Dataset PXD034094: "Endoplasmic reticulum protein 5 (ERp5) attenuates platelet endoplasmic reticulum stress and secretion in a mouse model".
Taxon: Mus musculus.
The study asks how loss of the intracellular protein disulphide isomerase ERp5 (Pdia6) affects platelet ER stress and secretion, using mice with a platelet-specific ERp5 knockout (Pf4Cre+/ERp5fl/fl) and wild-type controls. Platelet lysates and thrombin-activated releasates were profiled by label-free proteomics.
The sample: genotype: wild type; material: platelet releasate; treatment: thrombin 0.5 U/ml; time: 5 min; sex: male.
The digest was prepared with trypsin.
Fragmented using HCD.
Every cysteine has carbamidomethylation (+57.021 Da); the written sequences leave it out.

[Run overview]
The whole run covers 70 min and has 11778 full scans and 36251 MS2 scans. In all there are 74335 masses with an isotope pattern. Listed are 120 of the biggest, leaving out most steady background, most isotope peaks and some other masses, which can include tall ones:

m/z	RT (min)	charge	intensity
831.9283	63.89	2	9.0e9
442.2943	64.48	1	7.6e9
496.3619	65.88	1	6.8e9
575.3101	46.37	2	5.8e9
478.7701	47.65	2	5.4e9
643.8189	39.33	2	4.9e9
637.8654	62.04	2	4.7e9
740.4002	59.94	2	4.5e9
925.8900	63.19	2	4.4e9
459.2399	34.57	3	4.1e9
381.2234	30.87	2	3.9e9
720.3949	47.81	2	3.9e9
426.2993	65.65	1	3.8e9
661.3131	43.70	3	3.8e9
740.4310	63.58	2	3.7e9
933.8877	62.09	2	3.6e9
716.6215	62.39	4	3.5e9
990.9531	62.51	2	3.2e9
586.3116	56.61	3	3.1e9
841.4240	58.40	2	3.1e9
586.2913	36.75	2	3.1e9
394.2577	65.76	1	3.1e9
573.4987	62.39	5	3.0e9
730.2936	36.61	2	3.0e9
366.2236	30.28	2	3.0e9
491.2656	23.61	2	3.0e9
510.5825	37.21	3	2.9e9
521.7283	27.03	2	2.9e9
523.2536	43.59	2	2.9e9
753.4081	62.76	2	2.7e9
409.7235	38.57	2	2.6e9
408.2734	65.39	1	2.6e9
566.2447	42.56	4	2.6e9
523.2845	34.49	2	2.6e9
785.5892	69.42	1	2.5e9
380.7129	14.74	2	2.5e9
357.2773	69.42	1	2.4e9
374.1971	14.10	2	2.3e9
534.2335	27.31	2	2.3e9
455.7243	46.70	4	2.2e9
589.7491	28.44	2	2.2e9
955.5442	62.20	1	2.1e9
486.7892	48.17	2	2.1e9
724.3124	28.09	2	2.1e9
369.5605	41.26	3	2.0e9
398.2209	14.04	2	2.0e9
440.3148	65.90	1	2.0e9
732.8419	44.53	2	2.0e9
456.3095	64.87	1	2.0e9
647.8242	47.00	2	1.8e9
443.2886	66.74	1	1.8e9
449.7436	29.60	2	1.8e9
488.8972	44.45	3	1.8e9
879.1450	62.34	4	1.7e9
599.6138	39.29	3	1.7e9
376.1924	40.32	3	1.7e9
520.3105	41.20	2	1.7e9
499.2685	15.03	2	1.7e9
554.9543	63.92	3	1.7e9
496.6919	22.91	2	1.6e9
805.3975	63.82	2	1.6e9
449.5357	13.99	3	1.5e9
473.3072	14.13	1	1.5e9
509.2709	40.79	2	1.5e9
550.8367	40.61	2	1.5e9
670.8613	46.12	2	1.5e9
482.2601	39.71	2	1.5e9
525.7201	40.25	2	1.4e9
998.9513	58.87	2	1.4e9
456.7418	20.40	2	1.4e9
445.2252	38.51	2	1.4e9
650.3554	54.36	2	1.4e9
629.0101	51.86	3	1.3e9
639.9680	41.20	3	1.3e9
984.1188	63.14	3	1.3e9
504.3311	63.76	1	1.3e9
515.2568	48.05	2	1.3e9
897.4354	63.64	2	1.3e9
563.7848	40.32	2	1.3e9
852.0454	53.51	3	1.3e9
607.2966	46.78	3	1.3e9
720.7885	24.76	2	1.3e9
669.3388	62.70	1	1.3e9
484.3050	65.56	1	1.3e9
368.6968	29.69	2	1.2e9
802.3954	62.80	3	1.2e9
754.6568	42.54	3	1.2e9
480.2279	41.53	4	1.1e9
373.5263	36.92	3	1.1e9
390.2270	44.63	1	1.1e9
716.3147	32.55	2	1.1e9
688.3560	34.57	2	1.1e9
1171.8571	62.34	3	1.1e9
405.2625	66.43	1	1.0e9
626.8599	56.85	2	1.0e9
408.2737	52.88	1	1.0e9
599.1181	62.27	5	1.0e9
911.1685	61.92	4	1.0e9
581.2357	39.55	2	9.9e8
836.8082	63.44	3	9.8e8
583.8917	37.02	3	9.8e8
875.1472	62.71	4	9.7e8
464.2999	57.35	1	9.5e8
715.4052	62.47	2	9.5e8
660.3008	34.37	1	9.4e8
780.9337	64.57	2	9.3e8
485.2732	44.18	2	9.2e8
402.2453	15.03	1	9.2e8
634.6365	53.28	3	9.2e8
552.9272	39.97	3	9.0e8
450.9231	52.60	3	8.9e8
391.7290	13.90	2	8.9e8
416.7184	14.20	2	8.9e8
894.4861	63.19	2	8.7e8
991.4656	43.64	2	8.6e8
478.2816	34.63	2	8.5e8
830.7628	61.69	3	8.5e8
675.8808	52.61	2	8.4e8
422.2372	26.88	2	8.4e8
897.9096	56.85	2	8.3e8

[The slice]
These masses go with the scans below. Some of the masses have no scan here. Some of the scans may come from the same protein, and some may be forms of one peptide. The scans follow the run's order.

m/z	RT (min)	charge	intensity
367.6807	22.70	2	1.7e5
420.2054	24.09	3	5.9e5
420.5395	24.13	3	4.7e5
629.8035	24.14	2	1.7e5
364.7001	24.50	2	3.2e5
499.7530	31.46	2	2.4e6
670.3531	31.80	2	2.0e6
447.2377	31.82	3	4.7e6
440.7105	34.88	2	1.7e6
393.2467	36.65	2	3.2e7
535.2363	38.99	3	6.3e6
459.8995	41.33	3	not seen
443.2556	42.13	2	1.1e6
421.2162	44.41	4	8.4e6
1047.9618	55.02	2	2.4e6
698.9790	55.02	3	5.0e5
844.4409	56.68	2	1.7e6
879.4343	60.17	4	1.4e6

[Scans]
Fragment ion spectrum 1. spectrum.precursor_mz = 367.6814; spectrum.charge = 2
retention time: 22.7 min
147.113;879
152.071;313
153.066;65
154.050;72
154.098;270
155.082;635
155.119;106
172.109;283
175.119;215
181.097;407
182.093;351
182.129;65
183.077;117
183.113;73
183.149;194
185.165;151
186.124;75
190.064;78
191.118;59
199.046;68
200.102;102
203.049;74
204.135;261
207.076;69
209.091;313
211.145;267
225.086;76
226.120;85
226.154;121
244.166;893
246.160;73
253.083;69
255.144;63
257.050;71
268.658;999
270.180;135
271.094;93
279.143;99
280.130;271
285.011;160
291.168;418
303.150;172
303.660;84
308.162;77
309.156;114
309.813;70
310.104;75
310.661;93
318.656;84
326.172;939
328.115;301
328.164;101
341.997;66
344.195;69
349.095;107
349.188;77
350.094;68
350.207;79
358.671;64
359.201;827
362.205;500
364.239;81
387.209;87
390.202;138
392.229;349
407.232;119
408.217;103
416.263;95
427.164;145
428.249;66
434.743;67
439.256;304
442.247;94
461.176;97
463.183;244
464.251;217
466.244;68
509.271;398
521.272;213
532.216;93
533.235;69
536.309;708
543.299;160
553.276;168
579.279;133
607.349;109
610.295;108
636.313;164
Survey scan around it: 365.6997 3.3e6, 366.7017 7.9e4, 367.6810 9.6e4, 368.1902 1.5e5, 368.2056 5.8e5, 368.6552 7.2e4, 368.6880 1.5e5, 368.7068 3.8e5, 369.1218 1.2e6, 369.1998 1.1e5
What it could be: no confident match

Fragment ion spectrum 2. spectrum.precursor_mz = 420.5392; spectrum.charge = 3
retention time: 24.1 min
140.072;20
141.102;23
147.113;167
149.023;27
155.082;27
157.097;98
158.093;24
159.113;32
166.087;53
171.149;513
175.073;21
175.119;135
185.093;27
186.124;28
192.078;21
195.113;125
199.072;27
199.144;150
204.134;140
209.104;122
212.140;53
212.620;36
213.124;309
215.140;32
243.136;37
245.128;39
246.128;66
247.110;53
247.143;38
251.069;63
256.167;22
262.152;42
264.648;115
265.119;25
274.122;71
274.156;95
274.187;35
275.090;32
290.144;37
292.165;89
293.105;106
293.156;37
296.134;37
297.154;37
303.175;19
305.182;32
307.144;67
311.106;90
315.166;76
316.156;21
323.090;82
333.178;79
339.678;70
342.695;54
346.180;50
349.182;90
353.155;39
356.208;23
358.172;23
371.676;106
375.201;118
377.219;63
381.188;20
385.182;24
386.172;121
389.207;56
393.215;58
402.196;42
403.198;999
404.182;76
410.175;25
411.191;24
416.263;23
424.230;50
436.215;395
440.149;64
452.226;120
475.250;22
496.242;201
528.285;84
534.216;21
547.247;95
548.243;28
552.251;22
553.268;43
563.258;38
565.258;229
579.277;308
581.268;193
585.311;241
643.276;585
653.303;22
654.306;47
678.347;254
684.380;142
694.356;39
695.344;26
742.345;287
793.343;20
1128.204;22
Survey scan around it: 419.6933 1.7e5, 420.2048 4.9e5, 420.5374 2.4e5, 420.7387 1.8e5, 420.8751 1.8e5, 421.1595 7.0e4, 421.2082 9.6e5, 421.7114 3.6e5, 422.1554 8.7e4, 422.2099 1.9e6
What it could be: {"AHSGVELESSSR isolated at M+1": "confident, 99%"}
Protein: Platelet-derived growth factor subunit B (Pdgfb, P31240)
Ion assignments: 158.093 [y1-NH3+] | 166.087 [y3-H2O++] | 175.119 [y1+] | 209.104 [b2+] | 245.128 [y2-NH3+] | 262.152 [y2+] | 274.122 [y5-H2O++] | 296.134 [b3+] | 339.678 [y6++] | 349.182 [y3+] | 353.155 [b4+] | 381.188 [internal-HSGV] | 403.198 [b8-H2O++] | 424.230 [a5+] | 436.215 [y4+] | 452.226 [b5+] | 547.247 [y5-H2O+] | 563.258 [b6-H2O+] | 565.258 [y5+] | 581.268 [b6+] | 678.347 [y6+] | 694.356 [b7+]

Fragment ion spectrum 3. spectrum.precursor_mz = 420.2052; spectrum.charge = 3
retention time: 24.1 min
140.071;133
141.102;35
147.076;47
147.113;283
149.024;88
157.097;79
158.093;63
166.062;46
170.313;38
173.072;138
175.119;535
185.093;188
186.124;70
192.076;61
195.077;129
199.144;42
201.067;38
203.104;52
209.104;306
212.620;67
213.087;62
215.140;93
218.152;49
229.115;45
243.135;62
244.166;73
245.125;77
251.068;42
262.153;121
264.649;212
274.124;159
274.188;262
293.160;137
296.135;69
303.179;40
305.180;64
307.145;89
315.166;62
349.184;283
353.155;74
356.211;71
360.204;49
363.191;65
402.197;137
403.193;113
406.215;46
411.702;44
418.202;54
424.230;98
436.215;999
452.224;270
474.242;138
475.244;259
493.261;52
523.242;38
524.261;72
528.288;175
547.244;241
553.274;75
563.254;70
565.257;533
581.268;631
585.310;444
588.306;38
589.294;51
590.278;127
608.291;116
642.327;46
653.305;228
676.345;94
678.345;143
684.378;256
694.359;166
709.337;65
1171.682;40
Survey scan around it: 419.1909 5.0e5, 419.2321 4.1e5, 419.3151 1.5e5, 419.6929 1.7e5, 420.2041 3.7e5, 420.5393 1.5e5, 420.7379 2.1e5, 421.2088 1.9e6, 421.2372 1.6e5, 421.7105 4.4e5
What it could be: {"AHSGVELESSSR": "confident, 99%"}
Protein: Platelet-derived growth factor subunit B (Pdgfb, P31240)
Ion assignments: 157.097 [internal-GV] | 158.093 [y1-NH3+] | 175.119 [y1+] | 209.104 [b2+] | 215.140 [internal-EL-CO] | 243.135 [internal-EL] | 245.125 [y2-NH3+] | 262.153 [y2+] | 274.124 [y5-H2O++] | 296.135 [b3+] | 349.184 [y3+] | 353.155 [b4+] | 403.193 [b8-H2O++] | 418.202 [y4-H2O+] | 424.230 [a5+] | 436.215 [y4+] | 452.224 [b5+] | 547.244 [y5-H2O+] | 553.274 [a6+] | 563.254 [b6-H2O+] | 565.257 [y5+] | 581.268 [b6+] | 676.345 [b7-H2O+] | 678.345 [y6+] | 694.359 [b7+]

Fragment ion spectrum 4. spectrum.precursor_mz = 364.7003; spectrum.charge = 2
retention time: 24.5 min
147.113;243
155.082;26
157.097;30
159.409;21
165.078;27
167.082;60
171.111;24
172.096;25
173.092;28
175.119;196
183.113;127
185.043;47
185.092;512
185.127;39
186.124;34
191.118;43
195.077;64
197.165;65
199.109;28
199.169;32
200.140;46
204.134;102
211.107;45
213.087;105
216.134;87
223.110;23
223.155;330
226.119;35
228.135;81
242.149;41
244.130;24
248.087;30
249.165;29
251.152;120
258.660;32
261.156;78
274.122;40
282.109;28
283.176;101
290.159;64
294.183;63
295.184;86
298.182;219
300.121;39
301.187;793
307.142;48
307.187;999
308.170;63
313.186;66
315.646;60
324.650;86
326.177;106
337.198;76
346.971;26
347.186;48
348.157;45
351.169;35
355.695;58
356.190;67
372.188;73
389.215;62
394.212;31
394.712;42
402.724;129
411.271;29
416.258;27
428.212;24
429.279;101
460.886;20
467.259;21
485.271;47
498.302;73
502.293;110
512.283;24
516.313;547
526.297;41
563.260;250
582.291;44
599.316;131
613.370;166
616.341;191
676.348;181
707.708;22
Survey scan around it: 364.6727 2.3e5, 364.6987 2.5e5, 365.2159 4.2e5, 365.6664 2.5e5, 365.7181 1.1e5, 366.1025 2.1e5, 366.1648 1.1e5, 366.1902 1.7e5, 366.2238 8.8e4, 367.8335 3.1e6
What it could be: {"SPDKPGK": "fairly confident, 85%"}
Protein: Hepatocyte nuclear factor 3-alpha (Foxa1, P35582) (or a close relative)
Ion assignments: 147.113 [y1+] | 157.097 [a2+] | 167.082 [b2-H2O+] | 185.092 [b2+] | 186.124 [y2-H2O+] | 204.134 [y2+] | 282.109 [b3-H2O+] | 283.176 [y3-H2O+] | 300.121 [b3+] | 301.187 [y3+] | 355.695 [prec-H2O++] | 356.190 [prec-NH3++] | 411.271 [y4-H2O+] | 428.212 [b4+] | 429.279 [y4+] | 526.297 [y5-H2O+] | 582.291 [b6+]

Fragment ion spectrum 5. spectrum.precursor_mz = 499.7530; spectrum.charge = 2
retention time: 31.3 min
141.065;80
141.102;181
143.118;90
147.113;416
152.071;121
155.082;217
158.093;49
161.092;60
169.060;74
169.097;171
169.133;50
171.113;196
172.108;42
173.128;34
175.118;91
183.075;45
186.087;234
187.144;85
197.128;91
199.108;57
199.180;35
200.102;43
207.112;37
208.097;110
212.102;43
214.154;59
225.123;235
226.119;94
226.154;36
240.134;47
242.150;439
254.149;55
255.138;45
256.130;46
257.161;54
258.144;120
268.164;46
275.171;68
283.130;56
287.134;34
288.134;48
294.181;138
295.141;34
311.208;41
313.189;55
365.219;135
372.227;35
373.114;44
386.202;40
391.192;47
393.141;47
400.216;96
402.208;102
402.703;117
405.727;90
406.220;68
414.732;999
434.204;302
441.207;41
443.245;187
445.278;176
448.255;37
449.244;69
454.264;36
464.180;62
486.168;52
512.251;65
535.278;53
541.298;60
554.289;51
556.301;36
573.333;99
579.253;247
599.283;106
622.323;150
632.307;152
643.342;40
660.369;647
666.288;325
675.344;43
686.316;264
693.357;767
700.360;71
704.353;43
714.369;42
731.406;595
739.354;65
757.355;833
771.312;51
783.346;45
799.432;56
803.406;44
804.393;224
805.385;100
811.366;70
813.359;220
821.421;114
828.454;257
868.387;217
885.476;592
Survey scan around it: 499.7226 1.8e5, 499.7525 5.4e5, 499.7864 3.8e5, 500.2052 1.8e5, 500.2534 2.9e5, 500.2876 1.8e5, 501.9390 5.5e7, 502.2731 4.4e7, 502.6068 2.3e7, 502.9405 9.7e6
What it could be: {"IQASSM[Oxidation]AFK": "confident, 99%"}
Protein: Transgelin-2 (Tagln2, Q9WVA4)
Ion assignments: 147.113 [y1+] | 214.154 [a2+] | 225.123 [b2-NH3+] | 242.150 [b2+] | 287.134 [internal-QAS] | 294.181 [y2+] | 313.189 [b3+] | 365.219 [y3+] | 372.227 [a4+] | 393.141 [internal-ASSM[Oxidation]] | 400.216 [b4+] | 434.204 [y8-H2O++] | 448.255 [y4-CH4SO+] | 512.251 [y4+] | 599.283 [y5+] | 622.323 [y6-CH4SO+] | 686.316 [y6+] | 693.357 [y7-CH4SO+] | 739.354 [y7-H2O+] | 757.355 [y7+] | 868.387 [y8-NH3+]
Probable second peptide in the scan: IGPASQGLQK [z=2] - 171.113 [b2+] | 268.164 [b3+] | 275.171 [y2+] | 445.278 [y4+] | 554.289 [b6+] | 573.333 [y5+] | 660.369 [y6+] | 731.406 [y7+] | 828.454 [y8+] | 885.476 [y9+]

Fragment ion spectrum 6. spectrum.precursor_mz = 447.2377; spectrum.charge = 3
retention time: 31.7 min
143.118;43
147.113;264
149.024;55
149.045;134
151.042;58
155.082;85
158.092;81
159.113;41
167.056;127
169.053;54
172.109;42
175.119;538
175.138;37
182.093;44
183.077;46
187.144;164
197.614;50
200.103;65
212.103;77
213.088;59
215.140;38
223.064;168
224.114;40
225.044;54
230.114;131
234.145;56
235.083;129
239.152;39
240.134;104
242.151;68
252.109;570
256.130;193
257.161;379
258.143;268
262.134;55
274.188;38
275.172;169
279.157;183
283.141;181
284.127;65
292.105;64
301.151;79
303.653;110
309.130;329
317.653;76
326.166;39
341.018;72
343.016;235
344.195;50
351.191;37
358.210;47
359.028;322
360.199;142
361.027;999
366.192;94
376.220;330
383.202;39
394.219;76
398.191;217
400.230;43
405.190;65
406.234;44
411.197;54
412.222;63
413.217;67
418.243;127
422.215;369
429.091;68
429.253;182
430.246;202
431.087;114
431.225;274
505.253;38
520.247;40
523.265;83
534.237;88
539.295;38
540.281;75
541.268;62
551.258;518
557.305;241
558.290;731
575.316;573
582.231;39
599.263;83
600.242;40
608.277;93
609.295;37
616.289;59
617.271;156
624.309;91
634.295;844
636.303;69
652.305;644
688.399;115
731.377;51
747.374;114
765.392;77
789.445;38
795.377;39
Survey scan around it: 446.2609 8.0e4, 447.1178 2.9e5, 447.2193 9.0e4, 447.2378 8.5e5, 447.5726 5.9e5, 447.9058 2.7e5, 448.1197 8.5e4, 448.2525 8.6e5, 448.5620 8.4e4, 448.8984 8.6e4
What it could be: {"NHGLETLQATQK": "confident, 99%"}
Protein: Serum amyloid A-4 protein (Saa4, P31532)
Ion assignments: 147.113 [y1+] | 172.109 [internal-QA-CO] | 187.144 [internal-TL-CO] | 200.103 [internal-QA] | 212.103 [internal-TQ-H2O] | 215.140 [internal-TL] | 224.114 [a2+] | 230.114 [internal-TQ] | 235.083 [b2-NH3+] | 242.151 [internal-LQ] | 252.109 [b2+] | 257.161 [y2-H2O+] | 258.143 [y2-NH3+] | 275.172 [y2+] | 279.157 [y5-H2O++] | 283.141 [internal-QAT-H2O] | 292.105 [b3-NH3+] | 301.151 [internal-QAT] | 309.130 [b3+] | 317.653 [b6-H2O++] | 358.210 [y3-H2O+] | 376.220 [y3+] | 383.202 [b7++] | 394.219 [a4+] | 405.190 [b4-NH3+] | 422.215 [b4+] | 523.265 [a5+] | 534.237 [b5-NH3+] | 551.258 [b5+] | 557.305 [y5-H2O+] | 558.290 [y5-NH3+] | 575.316 [y5+] | 624.309 [a6+] | 634.295 [b6-H2O+] | 652.305 [b6+] | 688.399 [y6+] | 747.374 [b7-H2O+] | 765.392 [b7+] | 789.445 [y7+]

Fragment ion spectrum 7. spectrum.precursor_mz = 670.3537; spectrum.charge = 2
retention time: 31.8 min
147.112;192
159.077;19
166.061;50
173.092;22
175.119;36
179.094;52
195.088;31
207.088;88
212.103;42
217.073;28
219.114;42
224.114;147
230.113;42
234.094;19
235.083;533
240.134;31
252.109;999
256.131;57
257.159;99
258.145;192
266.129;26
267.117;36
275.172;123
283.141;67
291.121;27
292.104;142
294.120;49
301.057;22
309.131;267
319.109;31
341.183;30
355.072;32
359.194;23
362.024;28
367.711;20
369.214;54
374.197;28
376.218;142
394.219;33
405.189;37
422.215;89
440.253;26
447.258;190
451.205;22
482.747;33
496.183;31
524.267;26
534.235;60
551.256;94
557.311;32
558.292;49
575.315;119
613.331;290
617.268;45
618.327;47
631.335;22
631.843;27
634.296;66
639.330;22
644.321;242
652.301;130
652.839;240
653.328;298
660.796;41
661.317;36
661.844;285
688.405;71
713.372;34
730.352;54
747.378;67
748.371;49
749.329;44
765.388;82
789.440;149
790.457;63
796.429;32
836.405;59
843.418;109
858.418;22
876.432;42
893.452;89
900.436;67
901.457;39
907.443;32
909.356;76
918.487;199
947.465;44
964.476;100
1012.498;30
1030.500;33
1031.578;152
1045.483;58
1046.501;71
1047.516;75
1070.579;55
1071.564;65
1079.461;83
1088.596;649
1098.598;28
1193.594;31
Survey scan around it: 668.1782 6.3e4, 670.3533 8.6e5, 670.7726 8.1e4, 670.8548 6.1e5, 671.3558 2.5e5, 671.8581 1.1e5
Same neutral mass as scan 6, in a different charge state and at about the same time. Recurring here: that scan's b6+, b7+, y1+, y2+, y3+, y5+, y6+ and y7+.
What it could be: {"NHGLETLQATQK": "confident, 99%"}
Protein: Serum amyloid A-4 protein (Saa4, P31532)
Ion assignments: 147.112 [y1+] | 173.092 [internal-AT] | 195.088 [internal-HG] | 212.103 [internal-TQ-H2O] | 224.114 [a2+] | 230.113 [internal-TQ] | 234.094 [b2-H2O+] | 235.083 [b2-NH3+] | 252.109 [b2+] | 257.159 [y2-H2O+] | 258.145 [y2-NH3+] | 275.172 [y2+] | 291.121 [b3-H2O+] | 292.104 [b3-NH3+] | 309.131 [b3+] | 359.194 [y3-NH3+] | 374.197 [b7-H2O++] | 376.218 [y3+] | 394.219 [a4+] | 405.189 [b4-NH3+] | 422.215 [b4+] | 447.258 [y4+] | 482.747 [b9++] | 524.267 [b10-H2O++] | 534.235 [b5-NH3+] | 551.256 [b5+] | 557.311 [y5-H2O+] | 558.292 [y5-NH3+] | 575.315 [y5+] | 613.331 [y11++] | 634.296 [b6-H2O+] | 652.301 [b6+] | 661.844 [prec-NH3++] | 688.405 [y6+] | 747.378 [b7-H2O+] | 748.371 [b7-NH3+] | 765.388 [b7+] | 789.440 [y7+] | 876.432 [b8-NH3+] | 893.452 [b8+] | 901.457 [y8-NH3+] | 918.487 [y8+] | 947.465 [b9-NH3+] | 964.476 [b9+] | 1031.578 [y9+] | 1047.516 [b10-H2O+] | 1070.579 [y10-H2O+] | 1071.564 [y10-NH3+] | 1088.596 [y10+] | 1193.594 [b11+]

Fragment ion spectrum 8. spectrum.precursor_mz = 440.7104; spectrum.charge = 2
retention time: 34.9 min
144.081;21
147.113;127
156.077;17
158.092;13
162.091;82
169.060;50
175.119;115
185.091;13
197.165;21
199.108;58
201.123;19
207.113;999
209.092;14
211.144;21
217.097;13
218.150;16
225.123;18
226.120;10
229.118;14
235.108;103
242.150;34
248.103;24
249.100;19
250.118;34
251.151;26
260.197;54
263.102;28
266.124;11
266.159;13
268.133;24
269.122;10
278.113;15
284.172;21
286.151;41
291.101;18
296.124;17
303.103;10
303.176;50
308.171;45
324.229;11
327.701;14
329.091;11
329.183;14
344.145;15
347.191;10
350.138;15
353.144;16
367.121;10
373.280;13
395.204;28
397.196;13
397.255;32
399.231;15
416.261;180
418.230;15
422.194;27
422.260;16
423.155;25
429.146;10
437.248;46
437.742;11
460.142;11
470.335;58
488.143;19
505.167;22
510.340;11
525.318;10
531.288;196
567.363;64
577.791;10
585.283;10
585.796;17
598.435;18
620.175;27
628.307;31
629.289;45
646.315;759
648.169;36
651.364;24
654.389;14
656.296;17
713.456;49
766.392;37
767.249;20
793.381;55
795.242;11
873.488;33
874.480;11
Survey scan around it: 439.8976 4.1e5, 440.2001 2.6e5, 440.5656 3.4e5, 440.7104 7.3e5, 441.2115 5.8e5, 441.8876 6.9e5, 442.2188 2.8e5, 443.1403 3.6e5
What it could be: {"SFDDLQR": "confident, 99%"}
Protein: Platelet-derived growth factor subunit B (Pdgfb, P31240)
Ion assignments: 158.092 [y1-NH3+] | 175.119 [y1+] | 201.123 [internal-DL-CO] | 207.113 [a2+] | 217.097 [b2-H2O+] | 229.118 [internal-DL] | 235.108 [b2+] | 242.150 [internal-LQ] | 263.102 [internal-FD] | 286.151 [y2-NH3+] | 303.176 [y2+] | 344.145 [internal-DDL] | 350.138 [b3+] | 397.196 [y6++] | 399.231 [y3-NH3+] | 416.261 [y3+] | 531.288 [y4+] | 628.307 [y5-H2O+] | 629.289 [y5-NH3+] | 646.315 [y5+] | 793.381 [y6+]

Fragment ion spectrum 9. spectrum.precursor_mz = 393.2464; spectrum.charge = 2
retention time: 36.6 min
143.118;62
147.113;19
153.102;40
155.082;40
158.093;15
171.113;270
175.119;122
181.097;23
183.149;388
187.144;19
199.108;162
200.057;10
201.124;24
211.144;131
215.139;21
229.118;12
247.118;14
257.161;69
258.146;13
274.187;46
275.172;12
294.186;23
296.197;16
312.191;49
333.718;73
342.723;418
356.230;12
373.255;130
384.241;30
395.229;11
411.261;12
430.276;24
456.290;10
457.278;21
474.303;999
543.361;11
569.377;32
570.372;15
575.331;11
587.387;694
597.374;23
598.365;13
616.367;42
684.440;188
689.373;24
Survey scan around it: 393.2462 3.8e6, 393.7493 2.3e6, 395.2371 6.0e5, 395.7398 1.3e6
What it could be: {"TPITVVR": "confident, 99%"}
Protein: Gelsolin (Gsn, P13020)
Ion assignments: 158.093 [y1-NH3+] | 171.113 [a2+] | 175.119 [y1+] | 181.097 [b2-H2O+] | 183.149 [internal-PI-CO] | 187.144 [internal-IT-CO] | 199.108 [b2+] | 201.124 [internal-TV] | 211.144 [internal-PI] | 215.139 [internal-IT] | 257.161 [y2-NH3+] | 274.187 [y2+] | 312.191 [b3+] | 333.718 [y6-H2O++] | 342.723 [y6++] | 356.230 [y3-NH3+] | 373.255 [y3+] | 384.241 [prec-H2O++] | 395.229 [b4-H2O+] | 411.261 [internal-PITV] | 456.290 [y4-H2O+] | 457.278 [y4-NH3+] | 474.303 [y4+] | 569.377 [y5-H2O+] | 587.387 [y5+] | 684.440 [y6+]

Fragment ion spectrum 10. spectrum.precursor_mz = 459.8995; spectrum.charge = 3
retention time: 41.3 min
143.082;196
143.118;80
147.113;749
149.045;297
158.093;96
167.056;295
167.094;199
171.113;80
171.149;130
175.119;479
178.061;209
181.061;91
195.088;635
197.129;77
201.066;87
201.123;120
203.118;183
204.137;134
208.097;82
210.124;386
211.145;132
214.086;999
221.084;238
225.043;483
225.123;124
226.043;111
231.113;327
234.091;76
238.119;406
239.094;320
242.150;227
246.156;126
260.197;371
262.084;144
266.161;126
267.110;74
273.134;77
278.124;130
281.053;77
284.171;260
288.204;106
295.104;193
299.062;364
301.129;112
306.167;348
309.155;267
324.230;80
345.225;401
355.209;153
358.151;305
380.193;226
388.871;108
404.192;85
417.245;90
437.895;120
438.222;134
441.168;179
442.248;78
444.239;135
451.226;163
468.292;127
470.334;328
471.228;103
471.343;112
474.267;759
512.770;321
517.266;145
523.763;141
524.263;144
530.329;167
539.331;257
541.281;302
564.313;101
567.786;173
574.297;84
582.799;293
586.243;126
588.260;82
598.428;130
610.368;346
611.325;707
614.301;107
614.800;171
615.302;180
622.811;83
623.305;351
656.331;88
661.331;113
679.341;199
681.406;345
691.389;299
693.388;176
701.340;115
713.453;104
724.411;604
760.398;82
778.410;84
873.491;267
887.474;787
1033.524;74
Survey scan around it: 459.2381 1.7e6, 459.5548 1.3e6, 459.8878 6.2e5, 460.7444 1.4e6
What it could be: {"MVNDQLM[Oxidation]LLER": "fairly confident, 90%"}
Protein: Aminopeptidase NAALADL1 (Naaladl1, Q7M758)
Ion assignments: 158.093 [y1-NH3+] | 175.119 [y1+] | 203.118 [a2+] | 231.113 [b2+] | 417.245 [y3+] | 517.266 [y8++] | 530.329 [y4+] | 574.297 [y9++] | 615.302 [y10-NH3++] | 701.340 [b6+] | 1033.524 [y8+]
Probable second peptide in the scan: LQTCCDKPLLK [z=3] - 147.113 [y1+] | 242.150 [b2+] | 260.197 [y2+] | 470.334 [y4+] | 598.428 [y5+] | 713.453 [y6+] | 873.491 [y7+]

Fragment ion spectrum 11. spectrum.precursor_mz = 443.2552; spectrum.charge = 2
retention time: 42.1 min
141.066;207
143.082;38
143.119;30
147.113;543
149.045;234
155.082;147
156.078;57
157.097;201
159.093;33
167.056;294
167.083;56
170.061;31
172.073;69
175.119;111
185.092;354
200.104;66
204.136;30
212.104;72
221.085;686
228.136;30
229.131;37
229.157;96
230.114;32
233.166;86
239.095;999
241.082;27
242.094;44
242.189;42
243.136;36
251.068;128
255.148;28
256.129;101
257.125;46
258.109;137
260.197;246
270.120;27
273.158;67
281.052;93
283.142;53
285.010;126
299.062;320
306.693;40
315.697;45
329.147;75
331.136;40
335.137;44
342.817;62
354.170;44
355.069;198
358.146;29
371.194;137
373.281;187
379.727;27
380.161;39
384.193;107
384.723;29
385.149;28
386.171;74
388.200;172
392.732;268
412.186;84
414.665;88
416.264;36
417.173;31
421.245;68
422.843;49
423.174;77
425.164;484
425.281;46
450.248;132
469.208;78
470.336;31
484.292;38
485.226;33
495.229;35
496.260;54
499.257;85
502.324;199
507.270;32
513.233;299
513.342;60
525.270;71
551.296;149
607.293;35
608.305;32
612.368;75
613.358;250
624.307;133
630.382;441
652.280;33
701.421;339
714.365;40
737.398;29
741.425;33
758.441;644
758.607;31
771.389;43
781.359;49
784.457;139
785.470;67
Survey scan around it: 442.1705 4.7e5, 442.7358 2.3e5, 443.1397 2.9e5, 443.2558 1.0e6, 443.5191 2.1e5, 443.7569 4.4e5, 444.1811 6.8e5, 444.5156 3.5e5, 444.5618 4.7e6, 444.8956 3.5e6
What it could be: {"[Delta:H(2)C(2)]-TGAQELLK": "fairly confident, 85%"}
Protein: Gelsolin (Gsn, P13020)
Ion assignments: 147.113 [y1+] | 157.097 [a2+] | 167.083 [b2-H2O+] | 185.092 [b2+] | 228.136 [a3+] | 256.129 [b3+] | 257.125 [internal-GAQ] | 260.197 [y2+] | 306.693 [y5-H2O++] | 315.697 [y5++] | 329.147 [internal-AQE] | 371.194 [internal-QEL] | 373.281 [y3+] | 379.727 [y7++] | 384.193 [b4+] | 502.324 [y4+] | 513.233 [b5+] | 608.305 [b6-H2O+] | 612.368 [y5-H2O+] | 613.358 [y5-NH3+] | 630.382 [y5+] | 701.421 [y6+] | 741.425 [y7-NH3+] | 758.441 [y7+]

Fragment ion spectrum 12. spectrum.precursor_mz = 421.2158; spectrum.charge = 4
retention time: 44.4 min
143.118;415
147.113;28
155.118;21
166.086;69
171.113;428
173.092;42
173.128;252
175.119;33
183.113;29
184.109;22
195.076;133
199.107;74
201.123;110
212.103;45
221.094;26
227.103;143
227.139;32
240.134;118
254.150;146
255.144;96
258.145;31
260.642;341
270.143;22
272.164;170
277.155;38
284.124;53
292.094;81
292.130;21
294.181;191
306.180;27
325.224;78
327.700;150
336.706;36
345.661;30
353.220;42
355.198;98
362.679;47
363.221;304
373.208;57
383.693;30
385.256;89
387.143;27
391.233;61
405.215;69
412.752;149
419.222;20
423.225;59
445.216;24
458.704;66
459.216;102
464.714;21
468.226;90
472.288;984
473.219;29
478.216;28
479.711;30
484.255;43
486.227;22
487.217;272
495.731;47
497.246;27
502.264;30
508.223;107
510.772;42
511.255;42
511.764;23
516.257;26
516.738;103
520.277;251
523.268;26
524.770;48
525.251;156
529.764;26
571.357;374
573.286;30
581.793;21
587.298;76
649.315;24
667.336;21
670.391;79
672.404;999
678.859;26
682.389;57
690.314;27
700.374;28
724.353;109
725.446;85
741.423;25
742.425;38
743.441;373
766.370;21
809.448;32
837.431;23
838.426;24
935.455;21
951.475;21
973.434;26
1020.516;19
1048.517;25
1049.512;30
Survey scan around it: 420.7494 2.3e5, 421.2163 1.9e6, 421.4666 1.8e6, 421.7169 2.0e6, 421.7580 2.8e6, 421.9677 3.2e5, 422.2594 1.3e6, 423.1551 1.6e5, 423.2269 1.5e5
What it could be: {"NPNHFRPEGLPEKF": "confident, 99%"}
Protein: Serum amyloid A-4 protein (Saa4, P31532)
Ion assignments: 166.086 [y1+] | 184.109 [a2+] | 195.076 [b2-NH3+] | 212.103 [b2+] | 260.642 [y4++] | 277.155 [y2-NH3+] | 294.181 [y2+] | 383.693 [b6++] | 405.215 [y3-H2O+] | 423.225 [y3+] | 502.264 [y4-H2O+] | 516.738 [b9-NH3++] | 520.277 [y4+] | 523.268 [y13+++] | 525.251 [b9++] | 573.286 [b10-NH3++] | 581.793 [b10++] | 678.859 [y11++] | 766.370 [b6+]

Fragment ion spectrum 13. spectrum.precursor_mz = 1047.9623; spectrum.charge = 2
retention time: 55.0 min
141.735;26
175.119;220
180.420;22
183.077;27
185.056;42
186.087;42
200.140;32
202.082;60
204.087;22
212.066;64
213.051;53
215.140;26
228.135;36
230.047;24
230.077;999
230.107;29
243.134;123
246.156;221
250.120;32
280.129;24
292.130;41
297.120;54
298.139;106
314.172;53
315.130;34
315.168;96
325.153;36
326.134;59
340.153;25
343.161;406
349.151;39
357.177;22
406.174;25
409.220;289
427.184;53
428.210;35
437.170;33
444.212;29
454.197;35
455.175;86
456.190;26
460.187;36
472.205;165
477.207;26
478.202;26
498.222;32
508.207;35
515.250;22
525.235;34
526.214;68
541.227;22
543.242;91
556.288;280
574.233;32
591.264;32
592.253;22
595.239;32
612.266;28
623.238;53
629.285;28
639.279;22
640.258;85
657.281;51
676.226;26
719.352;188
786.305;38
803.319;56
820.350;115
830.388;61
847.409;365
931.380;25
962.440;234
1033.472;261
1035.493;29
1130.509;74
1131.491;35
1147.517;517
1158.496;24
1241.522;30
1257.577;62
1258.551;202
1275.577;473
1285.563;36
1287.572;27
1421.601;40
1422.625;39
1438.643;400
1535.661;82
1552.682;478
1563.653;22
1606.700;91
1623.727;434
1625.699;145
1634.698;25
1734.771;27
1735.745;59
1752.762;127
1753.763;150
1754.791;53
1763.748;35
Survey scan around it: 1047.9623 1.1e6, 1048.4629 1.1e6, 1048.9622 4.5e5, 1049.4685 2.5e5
What it could be: {"DNLEANYQNADQYFYAR": "confident, 99%"}
Protein: Serum amyloid A-4 protein (Saa4, P31532)
Ion assignments: 175.119 [y1+] | 186.087 [internal-AN] | 200.140 [internal-NL-CO] | 202.082 [a2+] | 212.066 [b2-H2O+] | 213.051 [b2-NH3+] | 215.140 [internal-LE-CO] | 228.135 [internal-NL] | 230.077 [b2+] | 243.134 [internal-LE] | 246.156 [y2+] | 292.130 [internal-YQ] | 297.120 [internal-EAN-H2O] | 314.172 [internal-LEA] | 315.130 [internal-EAN] | 315.168 [a3+] | 325.153 [b3-H2O+] | 326.134 [b3-NH3+] | 343.161 [b3+] | 349.151 [internal-ANY] | 357.177 [internal-NLE] | 406.174 [internal-NYQ] | 409.220 [y3+] | 444.212 [a4+] | 454.197 [b4-H2O+] | 455.175 [b4-NH3+] | 472.205 [b4+] | 477.207 [internal-ANYQ] | 515.250 [a5+] | 525.235 [b5-H2O+] | 526.214 [b5-NH3+] | 543.242 [b5+] | 556.288 [y4+] | 629.285 [y10-H2O++] | 639.279 [b6-H2O+] | 640.258 [b6-NH3+] | 657.281 [b6+] | 719.352 [y5+] | 803.319 [b7-NH3+] | 820.350 [b7+] | 830.388 [y6-NH3+] | 847.409 [y6+] | 931.380 [b8-NH3+] | 962.440 [y7+] | 1033.472 [y8+] | 1147.517 [y9+] | 1258.551 [y10-NH3+] | 1275.577 [y10+] | 1421.601 [y11-NH3+] | 1438.643 [y11+] | 1535.661 [y12-NH3+] | 1552.682 [y12+] | 1606.700 [y13-NH3+] | 1623.727 [y13+] | 1735.745 [y14-NH3+] | 1752.762 [y14+] | 1753.763 [y14+ iso1]

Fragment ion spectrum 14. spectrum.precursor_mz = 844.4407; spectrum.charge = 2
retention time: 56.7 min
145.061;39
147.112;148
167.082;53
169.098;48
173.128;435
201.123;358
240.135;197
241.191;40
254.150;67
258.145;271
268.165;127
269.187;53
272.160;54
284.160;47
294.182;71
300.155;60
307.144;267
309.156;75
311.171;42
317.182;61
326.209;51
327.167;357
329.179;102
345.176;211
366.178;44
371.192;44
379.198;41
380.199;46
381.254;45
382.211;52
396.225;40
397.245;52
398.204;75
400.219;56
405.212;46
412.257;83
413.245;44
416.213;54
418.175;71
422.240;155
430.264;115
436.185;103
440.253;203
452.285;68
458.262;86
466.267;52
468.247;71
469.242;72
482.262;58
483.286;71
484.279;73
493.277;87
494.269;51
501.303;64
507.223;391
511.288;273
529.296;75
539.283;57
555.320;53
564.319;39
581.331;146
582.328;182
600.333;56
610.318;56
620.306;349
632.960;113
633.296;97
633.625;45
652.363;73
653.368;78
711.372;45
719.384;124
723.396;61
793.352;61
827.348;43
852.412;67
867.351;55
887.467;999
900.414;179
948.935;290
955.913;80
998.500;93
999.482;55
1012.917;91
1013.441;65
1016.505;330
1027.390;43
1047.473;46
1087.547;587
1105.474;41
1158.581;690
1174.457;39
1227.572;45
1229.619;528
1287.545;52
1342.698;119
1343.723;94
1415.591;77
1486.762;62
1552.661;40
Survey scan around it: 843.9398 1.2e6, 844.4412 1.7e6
What it could be: {"SLGSLAAAEPAVIAECK isolated at M+1": "confident, 99%"}
Protein: Platelet-derived growth factor subunit B (Pdgfb, P31240)
Ion assignments: 145.061 [internal-GS] | 147.112 [y1+] | 169.098 [internal-PA] | 173.128 [a2+] | 201.123 [b2+] | 240.135 [b3-H2O+] | 254.150 [internal-SLA-H2O] | 258.145 [b3+] | 268.165 [internal-PAV] | 272.160 [internal-SLA] | 307.144 [y2+] | 317.182 [a4+] | 327.167 [b4-H2O+] | 329.179 [internal-GSLA] | 345.176 [b4+] | 418.175 [y3-H2O+] | 430.264 [a5+] | 436.185 [y3+] | 440.253 [b5-H2O+] | 452.285 [internal-PAVIA] | 458.262 [b5+] | 501.303 [a6+] | 507.223 [y4+] | 511.288 [b6-H2O+] | 529.296 [b6+] | 581.331 [internal-PAVIAE] | 582.328 [b7-H2O+] | 600.333 [b7+] | 620.306 [y5+] | 653.368 [b8-H2O+] | 719.384 [y6+] | 887.467 [y8+] | 998.500 [y9-H2O+] | 999.482 [y9-NH3+] | 1016.505 [y9+] | 1087.547 [y10+] | 1158.581 [y11+] | 1229.619 [y12+] | 1342.698 [y13+] | 1486.762 [y15+]

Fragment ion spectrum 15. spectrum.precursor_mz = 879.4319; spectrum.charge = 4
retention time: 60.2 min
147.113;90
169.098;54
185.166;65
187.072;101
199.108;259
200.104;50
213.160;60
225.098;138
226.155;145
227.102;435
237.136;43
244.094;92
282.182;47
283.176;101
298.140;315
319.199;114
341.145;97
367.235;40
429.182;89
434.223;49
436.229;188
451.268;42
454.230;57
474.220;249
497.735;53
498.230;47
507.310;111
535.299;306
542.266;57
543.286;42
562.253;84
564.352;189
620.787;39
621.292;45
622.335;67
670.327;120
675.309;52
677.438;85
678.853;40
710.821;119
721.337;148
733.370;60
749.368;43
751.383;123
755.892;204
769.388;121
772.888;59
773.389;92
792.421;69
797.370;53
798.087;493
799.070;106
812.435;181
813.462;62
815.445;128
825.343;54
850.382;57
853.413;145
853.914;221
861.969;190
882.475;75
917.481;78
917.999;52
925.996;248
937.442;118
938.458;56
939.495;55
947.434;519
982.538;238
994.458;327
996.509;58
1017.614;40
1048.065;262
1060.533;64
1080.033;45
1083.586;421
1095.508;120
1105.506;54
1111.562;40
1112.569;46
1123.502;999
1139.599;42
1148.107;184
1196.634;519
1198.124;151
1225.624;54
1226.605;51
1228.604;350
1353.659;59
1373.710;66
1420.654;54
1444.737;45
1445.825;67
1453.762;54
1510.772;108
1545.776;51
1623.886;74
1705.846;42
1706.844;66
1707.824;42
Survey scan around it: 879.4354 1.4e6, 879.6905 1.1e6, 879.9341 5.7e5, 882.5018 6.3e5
What it could be: {"AQVHVSEEGGEPEAMLQVLGPKPALPEGTEDTAK": "fairly confident, 90%"}
Protein: Gelsolin (Gsn, P13020)
Ion assignments: 147.113 [y1+] | 169.098 [internal-PA] | 185.166 [internal-VL-CO] | 187.072 [internal-EG] | 199.108 [internal-EP-CO] | 200.104 [b2+] | 213.160 [internal-VL] | 226.155 [internal-PK] | 227.102 [internal-EP] | 237.136 [internal-VH] | 244.094 [internal-EGG] | 282.182 [internal-PAL] | 283.176 [internal-GPK] | 298.140 [internal-PEA] | 319.199 [y3+] | 341.145 [internal-GGEP] | 367.235 [internal-VLGP] | 429.182 [internal-PEAM] | 434.223 [y4+] | 436.229 [b4+] | 474.220 [y9++] | 497.735 [b10++] | 535.299 [b5+] | 542.266 [internal-PEAML] | 562.253 [b11++] | 622.335 [b6+] | 670.327 [internal-PEAMLQ] | 675.309 [b13++] | 678.853 [y13++] | 710.821 [b14++] | 721.337 [y7+] | 733.370 [b7-H2O+] | 751.383 [b7+] | 755.892 [y15++] | 798.087 [y23+++] | 812.435 [y16++] | 850.382 [y8+] | 861.969 [y17++] | 917.481 [y18-NH3++] | 925.996 [y18++] | 937.442 [b9+] | 947.434 [y9+] | 982.538 [y19++] | 994.458 [b10+] | 1048.065 [y20++] | 1060.533 [y10+] | 1080.033 [b21++] | 1083.586 [y21++] | 1095.508 [a11+] | 1105.506 [b11-H2O+] | 1123.502 [b11+] | 1139.599 [y22-NH3++] | 1148.107 [y22++] | 1196.634 [y23++] | 1228.604 [y12+] | 1373.710 [y27-H2O++] | 1420.654 [b14+] | 1453.762 [y14+] | 1510.772 [y15+] | 1623.886 [y16+]

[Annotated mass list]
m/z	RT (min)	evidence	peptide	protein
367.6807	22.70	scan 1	unassigned	-
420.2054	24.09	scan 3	AHSGVELESSSR	Pdgfb
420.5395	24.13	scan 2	AHSGVELESSSR isolated at M+1	Pdgfb
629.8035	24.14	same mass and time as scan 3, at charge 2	AHSGVELESSSR	Pdgfb
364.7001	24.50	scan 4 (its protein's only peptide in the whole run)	SPDKPGK	Foxa1 (or a close relative) (rests on one peptide)
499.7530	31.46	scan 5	IQASSM[Oxidation]AFK	Tagln2
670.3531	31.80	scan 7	NHGLETLQATQK	Saa4
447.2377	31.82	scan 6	NHGLETLQATQK	Saa4
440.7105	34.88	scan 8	SFDDLQR	Pdgfb
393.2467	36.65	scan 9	TPITVVR	Gsn
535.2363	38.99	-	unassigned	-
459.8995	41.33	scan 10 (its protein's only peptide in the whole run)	MVNDQLM[Oxidation]LLER	Naaladl1 (rests on one peptide)
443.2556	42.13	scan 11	[Delta:H(2)C(2)]-TGAQELLK	Gsn
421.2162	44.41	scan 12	NPNHFRPEGLPEKF	Saa4
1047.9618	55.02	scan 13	DNLEANYQNADQYFYAR	Saa4
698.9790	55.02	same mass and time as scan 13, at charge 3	DNLEANYQNADQYFYAR	Saa4
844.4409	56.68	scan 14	SLGSLAAAEPAVIAECK isolated at M+1	Pdgfb
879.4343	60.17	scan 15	AQVHVSEEGGEPEAMLQVLGPKPALPEGTEDTAK	Gsn

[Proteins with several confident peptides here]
- Scans 2, 3, 8 and 14: 3 peptides of Platelet-derived growth factor subunit B (Pdgfb, P31240). These scans cover residues 40-46, 67-78 and 82-98 of its 241 residues.
- Scans 6, 7, 12 and 13: 3 peptides of Serum amyloid A-4 protein (Saa4, P31532). These scans cover residues 41-57, 96-107 and 117-130 of its 130 residues.
- Scans 9, 11 and 15: 3 peptides of Gelsolin (Gsn, P13020). These scans cover residues 254-287, 614-621 and 740-746 of its 780 residues.